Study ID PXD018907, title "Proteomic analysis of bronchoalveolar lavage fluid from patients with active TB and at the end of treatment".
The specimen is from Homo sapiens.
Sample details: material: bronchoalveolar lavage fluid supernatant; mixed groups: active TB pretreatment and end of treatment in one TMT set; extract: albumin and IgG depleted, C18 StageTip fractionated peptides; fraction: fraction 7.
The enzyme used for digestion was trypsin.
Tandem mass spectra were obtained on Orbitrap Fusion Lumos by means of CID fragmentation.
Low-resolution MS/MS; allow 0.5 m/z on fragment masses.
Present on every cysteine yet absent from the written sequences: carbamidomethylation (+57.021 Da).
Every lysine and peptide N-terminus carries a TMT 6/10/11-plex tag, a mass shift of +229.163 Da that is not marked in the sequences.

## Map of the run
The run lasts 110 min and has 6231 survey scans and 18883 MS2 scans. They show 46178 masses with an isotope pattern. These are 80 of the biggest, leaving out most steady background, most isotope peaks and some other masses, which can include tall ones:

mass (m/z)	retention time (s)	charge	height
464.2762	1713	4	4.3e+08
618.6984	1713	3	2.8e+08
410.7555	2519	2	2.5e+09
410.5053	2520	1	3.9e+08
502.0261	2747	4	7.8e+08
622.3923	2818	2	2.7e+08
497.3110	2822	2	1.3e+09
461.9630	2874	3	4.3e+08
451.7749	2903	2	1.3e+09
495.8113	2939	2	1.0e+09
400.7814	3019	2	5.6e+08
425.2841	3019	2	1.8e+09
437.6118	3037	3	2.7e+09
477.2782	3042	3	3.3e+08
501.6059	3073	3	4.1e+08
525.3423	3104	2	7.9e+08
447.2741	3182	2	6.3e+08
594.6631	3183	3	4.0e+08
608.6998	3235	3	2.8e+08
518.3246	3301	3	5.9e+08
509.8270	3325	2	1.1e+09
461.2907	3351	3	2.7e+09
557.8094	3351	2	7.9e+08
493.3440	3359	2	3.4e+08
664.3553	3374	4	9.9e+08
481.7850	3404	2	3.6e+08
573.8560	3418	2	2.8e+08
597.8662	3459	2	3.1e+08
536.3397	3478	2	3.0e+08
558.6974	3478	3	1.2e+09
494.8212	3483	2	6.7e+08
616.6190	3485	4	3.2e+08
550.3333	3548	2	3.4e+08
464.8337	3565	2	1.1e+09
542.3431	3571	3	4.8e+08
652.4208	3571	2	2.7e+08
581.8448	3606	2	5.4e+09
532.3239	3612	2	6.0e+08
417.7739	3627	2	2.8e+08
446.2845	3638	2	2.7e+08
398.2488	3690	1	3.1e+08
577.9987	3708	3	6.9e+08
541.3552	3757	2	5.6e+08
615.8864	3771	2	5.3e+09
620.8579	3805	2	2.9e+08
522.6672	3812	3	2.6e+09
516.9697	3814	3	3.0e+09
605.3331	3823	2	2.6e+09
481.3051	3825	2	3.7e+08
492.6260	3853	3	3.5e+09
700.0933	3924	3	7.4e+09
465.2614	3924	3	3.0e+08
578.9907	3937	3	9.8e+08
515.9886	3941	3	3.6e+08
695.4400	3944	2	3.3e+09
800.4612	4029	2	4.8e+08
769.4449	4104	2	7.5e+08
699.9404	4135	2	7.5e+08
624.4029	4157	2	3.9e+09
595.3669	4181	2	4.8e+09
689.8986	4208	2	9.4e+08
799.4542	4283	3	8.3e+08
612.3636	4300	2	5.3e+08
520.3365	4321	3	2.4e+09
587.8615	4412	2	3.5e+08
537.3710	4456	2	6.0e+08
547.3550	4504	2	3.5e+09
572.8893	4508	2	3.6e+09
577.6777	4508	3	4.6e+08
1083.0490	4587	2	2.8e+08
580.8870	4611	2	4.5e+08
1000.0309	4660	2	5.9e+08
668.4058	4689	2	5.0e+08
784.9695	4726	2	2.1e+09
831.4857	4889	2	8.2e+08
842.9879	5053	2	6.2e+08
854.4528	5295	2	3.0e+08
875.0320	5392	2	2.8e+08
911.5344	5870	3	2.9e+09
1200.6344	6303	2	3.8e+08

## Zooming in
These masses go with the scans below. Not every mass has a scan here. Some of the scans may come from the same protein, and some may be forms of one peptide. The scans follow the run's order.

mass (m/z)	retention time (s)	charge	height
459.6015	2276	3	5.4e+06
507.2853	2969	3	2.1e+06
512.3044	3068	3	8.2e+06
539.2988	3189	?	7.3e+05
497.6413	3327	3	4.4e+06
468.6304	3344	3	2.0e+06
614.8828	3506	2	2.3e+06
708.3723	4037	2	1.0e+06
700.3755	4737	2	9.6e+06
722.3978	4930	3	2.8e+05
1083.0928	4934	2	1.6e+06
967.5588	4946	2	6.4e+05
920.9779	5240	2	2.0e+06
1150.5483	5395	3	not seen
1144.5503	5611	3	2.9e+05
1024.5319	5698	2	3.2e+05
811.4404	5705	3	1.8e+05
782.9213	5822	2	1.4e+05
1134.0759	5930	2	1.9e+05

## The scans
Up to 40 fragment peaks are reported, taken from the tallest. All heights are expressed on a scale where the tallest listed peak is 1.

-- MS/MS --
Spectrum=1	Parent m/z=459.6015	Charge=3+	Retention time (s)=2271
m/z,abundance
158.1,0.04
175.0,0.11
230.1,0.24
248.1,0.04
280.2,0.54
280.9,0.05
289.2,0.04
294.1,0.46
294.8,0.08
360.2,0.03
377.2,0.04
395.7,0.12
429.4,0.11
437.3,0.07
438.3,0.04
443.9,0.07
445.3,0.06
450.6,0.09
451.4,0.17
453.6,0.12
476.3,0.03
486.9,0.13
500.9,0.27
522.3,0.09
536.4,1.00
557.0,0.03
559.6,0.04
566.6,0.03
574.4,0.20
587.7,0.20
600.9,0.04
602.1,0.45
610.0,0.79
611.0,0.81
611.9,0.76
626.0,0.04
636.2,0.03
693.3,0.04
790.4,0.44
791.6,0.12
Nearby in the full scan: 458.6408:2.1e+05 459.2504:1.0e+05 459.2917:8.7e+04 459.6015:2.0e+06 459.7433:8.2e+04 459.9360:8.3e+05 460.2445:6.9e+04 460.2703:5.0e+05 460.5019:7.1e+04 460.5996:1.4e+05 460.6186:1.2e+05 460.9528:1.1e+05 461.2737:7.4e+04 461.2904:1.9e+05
Fragment annotation: 175.0 -> y1, 377.2 -> y3, 476.3 -> y4, 636.2 -> y5, 693.3 -> y6, 790.4 -> y7, 395.7 -> y7++, 587.7 -> b1, 294.1 -> b1++, 451.4 -> b4++, 500.9 -> b5++, 536.4 -> b6++, 602.1 -> b7++, 158.1 -> y1-NH3, 289.2 -> y2-NH3, 360.2 -> y3-NH3
Suggested sequence: KPGCVAMR (99%)

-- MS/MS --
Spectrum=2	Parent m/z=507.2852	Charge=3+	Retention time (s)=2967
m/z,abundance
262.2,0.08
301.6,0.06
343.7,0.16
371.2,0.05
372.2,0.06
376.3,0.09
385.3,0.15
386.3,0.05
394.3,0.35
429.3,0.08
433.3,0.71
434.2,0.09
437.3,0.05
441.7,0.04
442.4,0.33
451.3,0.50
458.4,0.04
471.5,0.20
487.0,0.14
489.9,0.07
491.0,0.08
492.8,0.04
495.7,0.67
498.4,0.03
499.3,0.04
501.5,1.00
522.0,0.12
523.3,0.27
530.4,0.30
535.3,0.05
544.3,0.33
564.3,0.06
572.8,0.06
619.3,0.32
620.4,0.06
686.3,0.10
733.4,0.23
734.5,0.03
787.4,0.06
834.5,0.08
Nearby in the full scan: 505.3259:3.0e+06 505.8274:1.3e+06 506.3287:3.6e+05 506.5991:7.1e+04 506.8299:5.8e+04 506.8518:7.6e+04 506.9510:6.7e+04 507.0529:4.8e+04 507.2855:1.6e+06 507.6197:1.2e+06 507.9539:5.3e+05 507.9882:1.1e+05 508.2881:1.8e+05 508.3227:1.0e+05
Fragment annotation: 376.3 -> y1, 433.3 -> y2, 619.3 -> y3, 733.4 -> y4, 834.5 -> y5, 499.3 -> y6++, 523.3 -> b3, 262.2 -> b3++, 686.3 -> b4, 343.7 -> b4++, 787.4 -> b5, 394.3 -> b5++, 451.3 -> b6++, 544.3 -> b7++, 572.8 -> b8++, 385.3 -> b5-H2O++, 442.4 -> b6-H2O++, 535.3 -> b7-H2O++, 501.5 -> prec-H2O+++, 434.2 -> y2 iso1, 620.4 -> y3 iso1, 734.5 -> y4 iso1
Suggested sequence: GVHYTNWGK (99%)

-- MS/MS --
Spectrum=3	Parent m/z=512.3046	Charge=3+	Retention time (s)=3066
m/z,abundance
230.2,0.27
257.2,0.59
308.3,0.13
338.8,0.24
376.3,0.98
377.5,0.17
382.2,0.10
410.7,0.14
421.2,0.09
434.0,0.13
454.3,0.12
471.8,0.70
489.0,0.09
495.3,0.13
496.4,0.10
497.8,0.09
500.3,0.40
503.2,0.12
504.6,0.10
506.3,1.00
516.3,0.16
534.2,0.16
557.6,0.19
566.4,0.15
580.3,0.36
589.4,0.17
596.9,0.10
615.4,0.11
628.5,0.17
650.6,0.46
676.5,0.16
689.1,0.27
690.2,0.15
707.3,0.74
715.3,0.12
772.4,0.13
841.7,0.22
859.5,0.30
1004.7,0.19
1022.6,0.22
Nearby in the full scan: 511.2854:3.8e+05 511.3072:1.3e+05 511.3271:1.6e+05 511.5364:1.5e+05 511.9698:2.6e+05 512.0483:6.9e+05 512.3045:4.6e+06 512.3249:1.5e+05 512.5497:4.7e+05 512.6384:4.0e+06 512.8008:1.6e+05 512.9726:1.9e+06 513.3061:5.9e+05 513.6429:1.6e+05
Fragment annotation: 376.3 -> y1, 257.2 -> y2++, 676.5 -> y3, 338.8 -> y3++, 382.2 -> y4++, 410.7 -> y5++, 454.3 -> y6++, 596.9 -> y9++, 628.5 -> b4, 772.4 -> b6, 859.5 -> b7, 1022.6 -> b8, 580.3 -> b9++, 495.3 -> y2-H2O, 506.3 -> prec-H2O+++
Suggested sequence: LITASGSYHK (99%)

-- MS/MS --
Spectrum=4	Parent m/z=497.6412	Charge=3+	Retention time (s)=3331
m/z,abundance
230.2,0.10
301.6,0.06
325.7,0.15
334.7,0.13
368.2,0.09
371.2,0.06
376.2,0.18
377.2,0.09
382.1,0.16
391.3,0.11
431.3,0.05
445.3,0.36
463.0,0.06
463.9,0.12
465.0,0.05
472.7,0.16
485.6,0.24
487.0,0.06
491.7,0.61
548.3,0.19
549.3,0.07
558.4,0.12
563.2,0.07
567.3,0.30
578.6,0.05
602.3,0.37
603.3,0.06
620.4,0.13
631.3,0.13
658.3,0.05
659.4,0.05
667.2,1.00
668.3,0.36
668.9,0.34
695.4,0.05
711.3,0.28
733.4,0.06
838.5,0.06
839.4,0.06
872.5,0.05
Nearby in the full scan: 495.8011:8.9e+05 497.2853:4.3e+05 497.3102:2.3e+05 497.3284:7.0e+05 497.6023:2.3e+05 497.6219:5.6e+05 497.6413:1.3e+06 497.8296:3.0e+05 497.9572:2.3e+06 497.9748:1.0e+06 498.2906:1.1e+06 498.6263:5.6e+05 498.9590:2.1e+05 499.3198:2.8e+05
Fragment annotation: 376.2 -> y1, 602.3 -> y3, 563.2 -> b3, 620.4 -> b4, 733.4 -> b5, 445.3 -> b6++, 558.4 -> b8++, 872.5 -> b6-NH3, 491.7 -> prec-H2O+++, 603.3 -> y3 iso1
Suggested sequence: SFVGLRPEK (99%)

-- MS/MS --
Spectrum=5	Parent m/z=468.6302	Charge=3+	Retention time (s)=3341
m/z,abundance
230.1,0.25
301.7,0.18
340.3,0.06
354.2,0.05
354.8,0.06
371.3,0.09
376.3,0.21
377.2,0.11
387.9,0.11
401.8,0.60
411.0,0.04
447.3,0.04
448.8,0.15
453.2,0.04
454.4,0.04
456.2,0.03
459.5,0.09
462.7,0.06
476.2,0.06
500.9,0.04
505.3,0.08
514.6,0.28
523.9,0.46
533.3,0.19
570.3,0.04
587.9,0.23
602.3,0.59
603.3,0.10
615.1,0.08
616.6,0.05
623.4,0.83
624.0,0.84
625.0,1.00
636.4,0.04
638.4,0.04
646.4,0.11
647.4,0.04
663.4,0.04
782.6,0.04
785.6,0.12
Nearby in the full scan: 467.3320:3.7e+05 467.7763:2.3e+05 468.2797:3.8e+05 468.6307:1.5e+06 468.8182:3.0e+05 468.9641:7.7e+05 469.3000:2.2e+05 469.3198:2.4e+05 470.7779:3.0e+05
Compared with scan 4, the neutral mass is about 87.03 Da lighter. Recurring here: that scan's y1 and y3. Shifted by that mass, divided by the ion's charge: scan 4's b3 to 476.2 (b2 here), b4 to 533.3 (b3 here), b5 to 646.4 (b4 here), b6++ to 401.8 (b5++ here).
Fragment annotation: 376.3 -> y1, 602.3 -> y3, 301.7 -> y3++, 476.2 -> b2, 533.3 -> b3, 646.4 -> b4, 401.8 -> b5++, 505.3 -> y2 or a3, 514.6 -> y7++ or b7++, 603.3 -> y3 iso1, 647.4 -> b4 iso1
Suggested sequence: FVGLRPEK (99%)

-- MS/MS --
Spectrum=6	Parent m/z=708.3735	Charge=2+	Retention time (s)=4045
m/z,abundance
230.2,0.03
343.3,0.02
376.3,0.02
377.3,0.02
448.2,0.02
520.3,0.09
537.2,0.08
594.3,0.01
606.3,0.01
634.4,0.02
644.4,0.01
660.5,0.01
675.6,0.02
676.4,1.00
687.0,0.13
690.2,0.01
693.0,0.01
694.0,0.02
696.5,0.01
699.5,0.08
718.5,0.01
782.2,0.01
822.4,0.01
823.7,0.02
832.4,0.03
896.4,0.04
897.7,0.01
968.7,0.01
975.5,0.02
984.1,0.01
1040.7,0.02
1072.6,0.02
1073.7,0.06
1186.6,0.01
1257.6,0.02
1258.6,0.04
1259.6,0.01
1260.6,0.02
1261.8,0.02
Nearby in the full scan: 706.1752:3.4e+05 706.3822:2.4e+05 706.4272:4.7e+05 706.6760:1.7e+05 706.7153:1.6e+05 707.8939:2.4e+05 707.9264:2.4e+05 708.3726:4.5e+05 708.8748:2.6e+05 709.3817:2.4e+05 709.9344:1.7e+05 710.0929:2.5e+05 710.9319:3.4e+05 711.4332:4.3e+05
Fragment annotation: 376.3 -> y1, 520.3 -> y3, 896.4 -> b5, 699.5 -> prec-H2O++
Suggested sequence: FAWM(+15.99)DGSK (90%)

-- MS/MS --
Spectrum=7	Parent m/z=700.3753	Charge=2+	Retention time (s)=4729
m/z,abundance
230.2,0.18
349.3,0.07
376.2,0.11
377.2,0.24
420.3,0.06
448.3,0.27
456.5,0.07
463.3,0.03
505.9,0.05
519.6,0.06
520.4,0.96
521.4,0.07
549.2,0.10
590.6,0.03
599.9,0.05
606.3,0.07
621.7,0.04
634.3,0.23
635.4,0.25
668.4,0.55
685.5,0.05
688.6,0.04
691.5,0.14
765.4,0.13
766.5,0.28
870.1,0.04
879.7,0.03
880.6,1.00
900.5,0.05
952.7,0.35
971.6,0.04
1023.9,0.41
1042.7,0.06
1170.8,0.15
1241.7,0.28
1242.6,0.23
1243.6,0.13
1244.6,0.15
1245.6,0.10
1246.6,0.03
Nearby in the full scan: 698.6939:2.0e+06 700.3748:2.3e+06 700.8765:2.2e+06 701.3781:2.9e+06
Relative to scan 6, the neutral mass is about 16.00 Da lighter. Shared peaks include that scan's y1 and y3. Shifted by that mass: scan 6's b5 to 880.6.
Fragment annotation: 376.2 -> y1, 463.3 -> y2, 520.4 -> y3, 635.4 -> y4, 766.5 -> y5, 952.7 -> y6, 1023.9 -> y7, 377.2 -> b1, 448.3 -> b2, 634.3 -> b3, 765.4 -> b4, 880.6 -> b5, 349.3 -> a1, 420.3 -> a2, 606.3 -> a3, 691.5 -> prec-H2O++, 521.4 -> y3 iso1
Suggested sequence: FAWMDGSK (99%)

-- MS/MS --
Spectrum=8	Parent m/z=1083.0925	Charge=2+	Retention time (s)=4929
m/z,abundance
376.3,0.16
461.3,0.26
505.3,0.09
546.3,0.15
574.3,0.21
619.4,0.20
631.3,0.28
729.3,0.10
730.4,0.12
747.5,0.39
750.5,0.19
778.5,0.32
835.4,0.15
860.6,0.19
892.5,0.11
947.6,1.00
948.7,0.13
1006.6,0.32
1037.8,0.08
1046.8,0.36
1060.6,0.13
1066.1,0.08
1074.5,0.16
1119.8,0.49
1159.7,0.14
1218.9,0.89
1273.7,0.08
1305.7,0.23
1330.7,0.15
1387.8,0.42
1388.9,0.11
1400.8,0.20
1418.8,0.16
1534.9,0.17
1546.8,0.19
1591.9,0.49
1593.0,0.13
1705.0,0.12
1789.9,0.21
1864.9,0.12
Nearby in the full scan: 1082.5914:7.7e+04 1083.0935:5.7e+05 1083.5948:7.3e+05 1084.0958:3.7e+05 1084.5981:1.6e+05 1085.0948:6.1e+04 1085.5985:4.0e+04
Fragment annotation: 376.3 -> y1, 505.3 -> y2, 619.4 -> y3, 747.5 -> y4, 860.6 -> y5, 947.6 -> y6, 1046.8 -> y7, 1159.7 -> y8, 1273.7 -> y9, 1330.7 -> y10, 1387.8 -> y11, 1534.9 -> y12, 1591.9 -> y13, 1705.0 -> y14, 1864.9 -> y15, 461.3 -> b2, 574.3 -> b3, 631.3 -> b4, 778.5 -> b5, 835.4 -> b6, 892.5 -> b7, 1006.6 -> b8, 1119.8 -> b9, 1218.9 -> b10, 1305.7 -> b11, 1418.8 -> b12, 1546.8 -> b13, 1789.9 -> b15, 730.4 -> y4-NH3, 1400.8 -> b12-H2O, 546.3 -> a3, 750.5 -> a5, 948.7 -> y6 iso1, 1388.9 -> y11 iso1, 1593.0 -> y13 iso1
Suggested sequence: ACIGFGGNLVSIQNEK (99%)

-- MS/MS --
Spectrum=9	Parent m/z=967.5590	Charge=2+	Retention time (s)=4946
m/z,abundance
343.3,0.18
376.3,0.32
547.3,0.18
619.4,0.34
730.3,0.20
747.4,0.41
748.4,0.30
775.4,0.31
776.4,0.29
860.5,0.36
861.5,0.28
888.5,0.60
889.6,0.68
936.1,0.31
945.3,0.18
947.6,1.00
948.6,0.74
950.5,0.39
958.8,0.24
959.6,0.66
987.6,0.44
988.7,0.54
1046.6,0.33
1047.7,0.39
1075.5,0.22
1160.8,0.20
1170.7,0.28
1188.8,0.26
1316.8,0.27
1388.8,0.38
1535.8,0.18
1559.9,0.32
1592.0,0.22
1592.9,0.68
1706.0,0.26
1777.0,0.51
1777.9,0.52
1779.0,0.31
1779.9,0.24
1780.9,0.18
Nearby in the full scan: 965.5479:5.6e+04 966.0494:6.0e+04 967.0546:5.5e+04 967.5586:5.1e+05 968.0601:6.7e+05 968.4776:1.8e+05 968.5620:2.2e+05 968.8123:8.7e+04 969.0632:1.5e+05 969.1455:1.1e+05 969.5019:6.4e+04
Compared with scan 8, this peptide measures about 231.07 Da lighter. Shared peaks include scan 8's y1, y3, y4, y5, y6, y7 and y13. Moved by the same mass: that scan's b3 to 343.3 (b1 here), b5 to 547.3 (b3 here), b8 to 775.4 (b6 here), b9 to 888.5 (b7 here), b10 to 987.6 (b8 here).
Fragment annotation: 376.3 -> y1, 619.4 -> y3, 747.4 -> y4, 860.5 -> y5, 947.6 -> y6, 1046.6 -> y7, 1592.0 -> y13, 343.3 -> b1, 547.3 -> b3, 775.4 -> b6, 888.5 -> b7, 987.6 -> b8, 730.3 -> y4-NH3, 1170.7 -> b10-NH3, 958.8 -> prec-H2O++, 948.6 -> y6 iso1
Suggested sequence: IGFGGNLVSIQNEK (99%)

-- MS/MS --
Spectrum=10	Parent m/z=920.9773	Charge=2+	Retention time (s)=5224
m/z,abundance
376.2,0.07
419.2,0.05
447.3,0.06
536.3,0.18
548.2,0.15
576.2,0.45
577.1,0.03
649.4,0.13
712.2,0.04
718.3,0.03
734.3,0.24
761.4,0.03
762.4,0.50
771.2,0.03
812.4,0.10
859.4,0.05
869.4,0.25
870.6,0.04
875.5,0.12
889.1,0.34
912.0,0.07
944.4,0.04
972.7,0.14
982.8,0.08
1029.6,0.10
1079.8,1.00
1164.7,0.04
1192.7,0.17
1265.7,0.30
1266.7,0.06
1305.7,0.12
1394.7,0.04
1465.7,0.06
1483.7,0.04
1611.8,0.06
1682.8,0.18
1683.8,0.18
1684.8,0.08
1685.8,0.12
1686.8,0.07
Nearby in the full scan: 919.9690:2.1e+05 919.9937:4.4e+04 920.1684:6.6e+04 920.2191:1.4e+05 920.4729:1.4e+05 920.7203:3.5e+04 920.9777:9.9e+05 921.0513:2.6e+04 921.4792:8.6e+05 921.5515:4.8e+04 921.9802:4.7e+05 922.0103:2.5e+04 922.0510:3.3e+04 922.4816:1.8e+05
Fragment annotation: 376.2 -> y1, 536.3 -> y2, 649.4 -> y3, 812.4 -> y4, 869.4 -> y5, 982.8 -> y6, 1079.8 -> y7, 1265.7 -> y8, 1394.7 -> y9, 447.3 -> b2, 576.2 -> b3, 762.4 -> b4, 859.4 -> b5, 972.7 -> b6, 1029.6 -> b7, 1192.7 -> b8, 1305.7 -> b9, 1465.7 -> b10, 419.2 -> a2, 548.2 -> a3, 734.3 -> a4, 944.4 -> a6, 1164.7 -> a8, 912.0 -> prec-H2O++, 577.1 -> b3 iso1, 870.6 -> y5 iso1, 1266.7 -> y8 iso1
Suggested sequence: GCEWPLGYICK (99%)

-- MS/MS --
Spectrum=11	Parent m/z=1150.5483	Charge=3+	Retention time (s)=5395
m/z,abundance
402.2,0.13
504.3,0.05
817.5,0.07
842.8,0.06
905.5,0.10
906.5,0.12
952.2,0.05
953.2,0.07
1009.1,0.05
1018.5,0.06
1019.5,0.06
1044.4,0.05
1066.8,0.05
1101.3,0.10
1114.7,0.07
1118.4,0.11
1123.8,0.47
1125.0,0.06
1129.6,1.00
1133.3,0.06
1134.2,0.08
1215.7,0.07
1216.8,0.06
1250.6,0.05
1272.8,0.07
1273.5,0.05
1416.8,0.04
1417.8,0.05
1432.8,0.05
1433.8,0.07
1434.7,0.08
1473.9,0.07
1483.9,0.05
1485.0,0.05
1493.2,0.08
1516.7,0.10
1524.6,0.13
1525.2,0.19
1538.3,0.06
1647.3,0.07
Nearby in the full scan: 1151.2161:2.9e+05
Fragment annotation: 504.3 -> y2, 905.5 -> y5, 1018.5 -> y6, 1432.8 -> y9, 906.5 -> y12++, 402.2 -> b2, 952.2 -> b14++, 1215.7 -> b18++
Suggested sequence: GDPTM(+15.99)SWNDINCEHLNNWICQIQK at M+2 (35%) or GDPTM(+15.99)SWN(+0.98)DINCEHLNNWICQIQK at M+1 (20%) or GDP(+15.99)TMSWNDINCEHLNNWICQIQK at M+2 (10%) or GDPTMSW(+15.99)NDINCEHLNNWICQIQK at M+2 (5%)

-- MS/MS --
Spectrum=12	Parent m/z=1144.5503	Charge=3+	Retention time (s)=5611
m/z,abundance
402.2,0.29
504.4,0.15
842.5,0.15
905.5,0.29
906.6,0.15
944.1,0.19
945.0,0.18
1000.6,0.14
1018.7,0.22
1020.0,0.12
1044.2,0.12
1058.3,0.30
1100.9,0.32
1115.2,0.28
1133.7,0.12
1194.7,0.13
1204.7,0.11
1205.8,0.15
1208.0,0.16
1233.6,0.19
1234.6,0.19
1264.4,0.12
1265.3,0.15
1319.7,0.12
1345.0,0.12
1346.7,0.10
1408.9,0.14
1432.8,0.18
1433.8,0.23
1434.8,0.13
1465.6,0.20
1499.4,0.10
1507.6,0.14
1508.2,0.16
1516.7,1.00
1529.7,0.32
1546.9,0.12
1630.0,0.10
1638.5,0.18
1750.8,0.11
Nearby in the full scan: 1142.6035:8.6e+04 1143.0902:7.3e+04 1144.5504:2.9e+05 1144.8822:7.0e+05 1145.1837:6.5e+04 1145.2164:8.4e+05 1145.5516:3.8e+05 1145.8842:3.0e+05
Fragment annotation: 504.4 -> y2, 905.5 -> y5, 1018.7 -> y6, 1204.7 -> y7, 1432.8 -> y9, 402.2 -> b2, 1233.6 -> b9, 1346.7 -> b10, 944.1 -> b14++, 1208.0 -> b18++, 1264.4 -> b19++, 1205.8 -> y17-H2O++, 1000.6 -> b15++ or y6-H2O
Suggested sequence: GDPTMSWNDINCEHLNNWICQIQK (90%)

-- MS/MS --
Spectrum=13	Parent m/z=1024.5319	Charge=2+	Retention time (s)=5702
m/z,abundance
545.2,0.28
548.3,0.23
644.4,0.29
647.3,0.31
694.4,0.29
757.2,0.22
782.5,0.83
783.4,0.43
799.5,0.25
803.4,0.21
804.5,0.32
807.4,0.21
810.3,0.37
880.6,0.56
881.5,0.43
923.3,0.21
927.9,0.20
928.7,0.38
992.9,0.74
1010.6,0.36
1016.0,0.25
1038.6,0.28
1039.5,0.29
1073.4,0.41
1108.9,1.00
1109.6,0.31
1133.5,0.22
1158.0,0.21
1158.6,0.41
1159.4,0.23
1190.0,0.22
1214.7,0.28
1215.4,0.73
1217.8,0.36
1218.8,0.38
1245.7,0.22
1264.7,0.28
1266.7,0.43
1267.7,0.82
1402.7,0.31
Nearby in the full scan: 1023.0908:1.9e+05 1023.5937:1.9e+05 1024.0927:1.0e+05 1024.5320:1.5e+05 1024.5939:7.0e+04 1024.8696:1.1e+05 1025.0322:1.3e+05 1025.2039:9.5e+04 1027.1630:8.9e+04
Fragment annotation: 782.5 -> y4, 1010.6 -> y6, 548.3 -> b3, 647.3 -> b4, 810.3 -> b5, 1038.6 -> b7, 1266.7 -> b9, 783.4 -> y4 iso1
Suggested sequence: SACVYLDLDGYWK (99%)

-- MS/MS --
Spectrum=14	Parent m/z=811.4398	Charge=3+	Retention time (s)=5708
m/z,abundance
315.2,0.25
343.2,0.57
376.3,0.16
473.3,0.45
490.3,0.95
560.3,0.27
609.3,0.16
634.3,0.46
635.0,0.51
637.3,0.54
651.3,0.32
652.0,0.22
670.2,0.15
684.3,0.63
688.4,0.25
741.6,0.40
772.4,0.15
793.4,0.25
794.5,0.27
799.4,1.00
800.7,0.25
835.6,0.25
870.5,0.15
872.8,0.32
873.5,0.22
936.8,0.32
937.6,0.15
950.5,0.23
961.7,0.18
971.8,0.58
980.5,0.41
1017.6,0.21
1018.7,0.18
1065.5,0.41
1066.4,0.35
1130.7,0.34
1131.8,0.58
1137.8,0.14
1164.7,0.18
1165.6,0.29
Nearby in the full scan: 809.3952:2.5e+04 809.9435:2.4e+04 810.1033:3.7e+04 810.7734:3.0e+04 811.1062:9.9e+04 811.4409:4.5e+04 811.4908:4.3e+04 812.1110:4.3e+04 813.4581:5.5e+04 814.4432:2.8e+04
Fragment annotation: 376.3 -> y1, 473.3 -> y2, 560.3 -> y3, 688.4 -> y4, 835.6 -> y5, 950.5 -> y6, 1065.5 -> y7, 1164.7 -> y8, 651.3 -> y9++, 971.8 -> y15++, 490.3 -> b2, 799.4 -> b5, 870.5 -> b6, 1017.6 -> b7, 1130.7 -> b8, 634.3 -> b9++, 741.6 -> b11++, 872.8 -> b13++, 936.8 -> b14++, 772.4 -> y11-H2O++, 684.3 -> b10++ or b4, 1066.4 -> y7 iso1
Suggested sequence: FLPPDAFIHVDDFQSPK at M+1 (99%)

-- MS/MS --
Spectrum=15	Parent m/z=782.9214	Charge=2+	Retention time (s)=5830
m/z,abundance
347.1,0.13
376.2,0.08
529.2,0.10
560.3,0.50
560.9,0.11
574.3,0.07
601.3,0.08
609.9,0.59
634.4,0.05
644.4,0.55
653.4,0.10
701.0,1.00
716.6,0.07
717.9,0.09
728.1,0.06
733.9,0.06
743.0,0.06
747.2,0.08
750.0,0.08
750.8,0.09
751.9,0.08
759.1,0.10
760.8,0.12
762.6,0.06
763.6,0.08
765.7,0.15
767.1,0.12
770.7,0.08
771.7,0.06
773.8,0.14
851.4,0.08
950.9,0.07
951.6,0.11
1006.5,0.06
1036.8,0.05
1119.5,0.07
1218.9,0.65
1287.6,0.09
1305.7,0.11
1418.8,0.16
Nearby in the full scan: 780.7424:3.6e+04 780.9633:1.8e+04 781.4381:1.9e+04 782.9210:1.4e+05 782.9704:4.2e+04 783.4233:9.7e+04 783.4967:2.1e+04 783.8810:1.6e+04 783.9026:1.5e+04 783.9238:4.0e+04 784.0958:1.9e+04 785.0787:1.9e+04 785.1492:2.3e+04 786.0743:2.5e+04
Compared with scan 8, the neutral mass is about 600.34 Da lighter. Recurring here: that scan's b3, b8, b9, b10, b11 and b12. Moved by the same mass: that scan's y6 to 347.1 (y3 here).
Fragment annotation: 347.1 -> y3, 574.3 -> b3, 1006.5 -> b8, 1119.5 -> b9, 1218.9 -> b10, 1305.7 -> b11, 1418.8 -> b12, 1287.6 -> b11-H2O, 773.8 -> prec-H2O++
Suggested sequence: ACIGFGGNLVSIQ (99%)

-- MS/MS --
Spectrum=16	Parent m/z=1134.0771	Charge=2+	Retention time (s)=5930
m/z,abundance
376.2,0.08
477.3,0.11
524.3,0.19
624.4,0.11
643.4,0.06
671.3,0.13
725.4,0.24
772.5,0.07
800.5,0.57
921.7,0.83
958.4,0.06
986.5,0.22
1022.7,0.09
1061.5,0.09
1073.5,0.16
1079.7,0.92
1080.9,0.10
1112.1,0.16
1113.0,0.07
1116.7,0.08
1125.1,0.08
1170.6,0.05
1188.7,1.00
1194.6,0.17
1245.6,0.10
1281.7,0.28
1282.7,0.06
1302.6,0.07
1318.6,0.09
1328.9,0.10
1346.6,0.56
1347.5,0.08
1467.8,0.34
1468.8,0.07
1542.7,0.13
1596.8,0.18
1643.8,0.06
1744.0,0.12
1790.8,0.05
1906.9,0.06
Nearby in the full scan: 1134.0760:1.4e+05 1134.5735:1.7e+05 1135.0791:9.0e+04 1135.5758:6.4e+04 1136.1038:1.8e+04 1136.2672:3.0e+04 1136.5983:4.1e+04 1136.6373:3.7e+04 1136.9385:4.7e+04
Fragment annotation: 376.2 -> y1, 477.3 -> y2, 624.4 -> y3, 725.4 -> y4, 921.7 -> y6, 1022.7 -> y7, 1079.7 -> y8, 1194.6 -> y9, 1281.7 -> y10, 1467.8 -> y11, 1596.8 -> y12, 1744.0 -> y13, 1906.9 -> y14, 524.3 -> b2, 671.3 -> b3, 800.5 -> b4, 986.5 -> b5, 1073.5 -> b6, 1188.7 -> b7, 1245.6 -> b8, 1346.6 -> b9, 1542.7 -> b11, 1643.8 -> b12, 1790.8 -> b13, 1170.6 -> b7-H2O, 643.4 -> a3, 772.5 -> a4, 958.4 -> a5, 1318.6 -> a9, 1125.1 -> prec-H2O++, 1282.7 -> y10 iso1, 1347.5 -> b9 iso1, 1468.8 -> y11 iso1
Suggested sequence: MYFEWSDGTPVTFTK (99%)

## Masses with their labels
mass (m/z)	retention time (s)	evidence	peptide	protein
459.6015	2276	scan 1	KPGCVAMR	MRC1
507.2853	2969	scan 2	GVHYTNWGK	MRC1
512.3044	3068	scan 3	LITASGSYHK	MRC1
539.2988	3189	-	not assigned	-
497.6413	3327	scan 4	SFVGLRPEK	MRC1
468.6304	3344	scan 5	FVGLRPEK	MRC1
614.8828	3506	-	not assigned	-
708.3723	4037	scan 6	FAWM(+15.99)DGSK	MRC1
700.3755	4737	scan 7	FAWMDGSK	MRC1
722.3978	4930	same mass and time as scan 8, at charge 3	ACIGFGGNLVSIQNEK	MRC1
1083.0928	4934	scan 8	ACIGFGGNLVSIQNEK	MRC1
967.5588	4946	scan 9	IGFGGNLVSIQNEK	MRC1
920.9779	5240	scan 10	GCEWPLGYICK	MRC1
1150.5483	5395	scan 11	GDPTM(+15.99)SWNDINCEHLNNWICQIQK at M+2 (only a guess)	MRC1, if the peptide is right
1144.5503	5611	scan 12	GDPTMSWNDINCEHLNNWICQIQK	MRC1
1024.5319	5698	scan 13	SACVYLDLDGYWK	MRC1
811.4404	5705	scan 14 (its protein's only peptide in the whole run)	FLPPDAFIHVDDFQSPK at M+1	FUT3 (or a close relative) (rests on one peptide)
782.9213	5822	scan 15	ACIGFGGNLVSIQ	MRC1
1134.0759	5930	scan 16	MYFEWSDGTPVTFTK	MRC1

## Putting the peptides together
- Scans 1, 2, 3, 4, 5, 6, 7, 8, 9, 10, 12, 13, 15 and 16: 13 peptides of Macrophage mannose receptor 1 (MRC1, P22897). These scans cover residues 433-447, 477-487, 553-561, 597-604, 702-711, 758-781, 872-879, 976-991, 1027-1035 and 1188-1200 of its 1456 residues. Scan 11 may belong here too.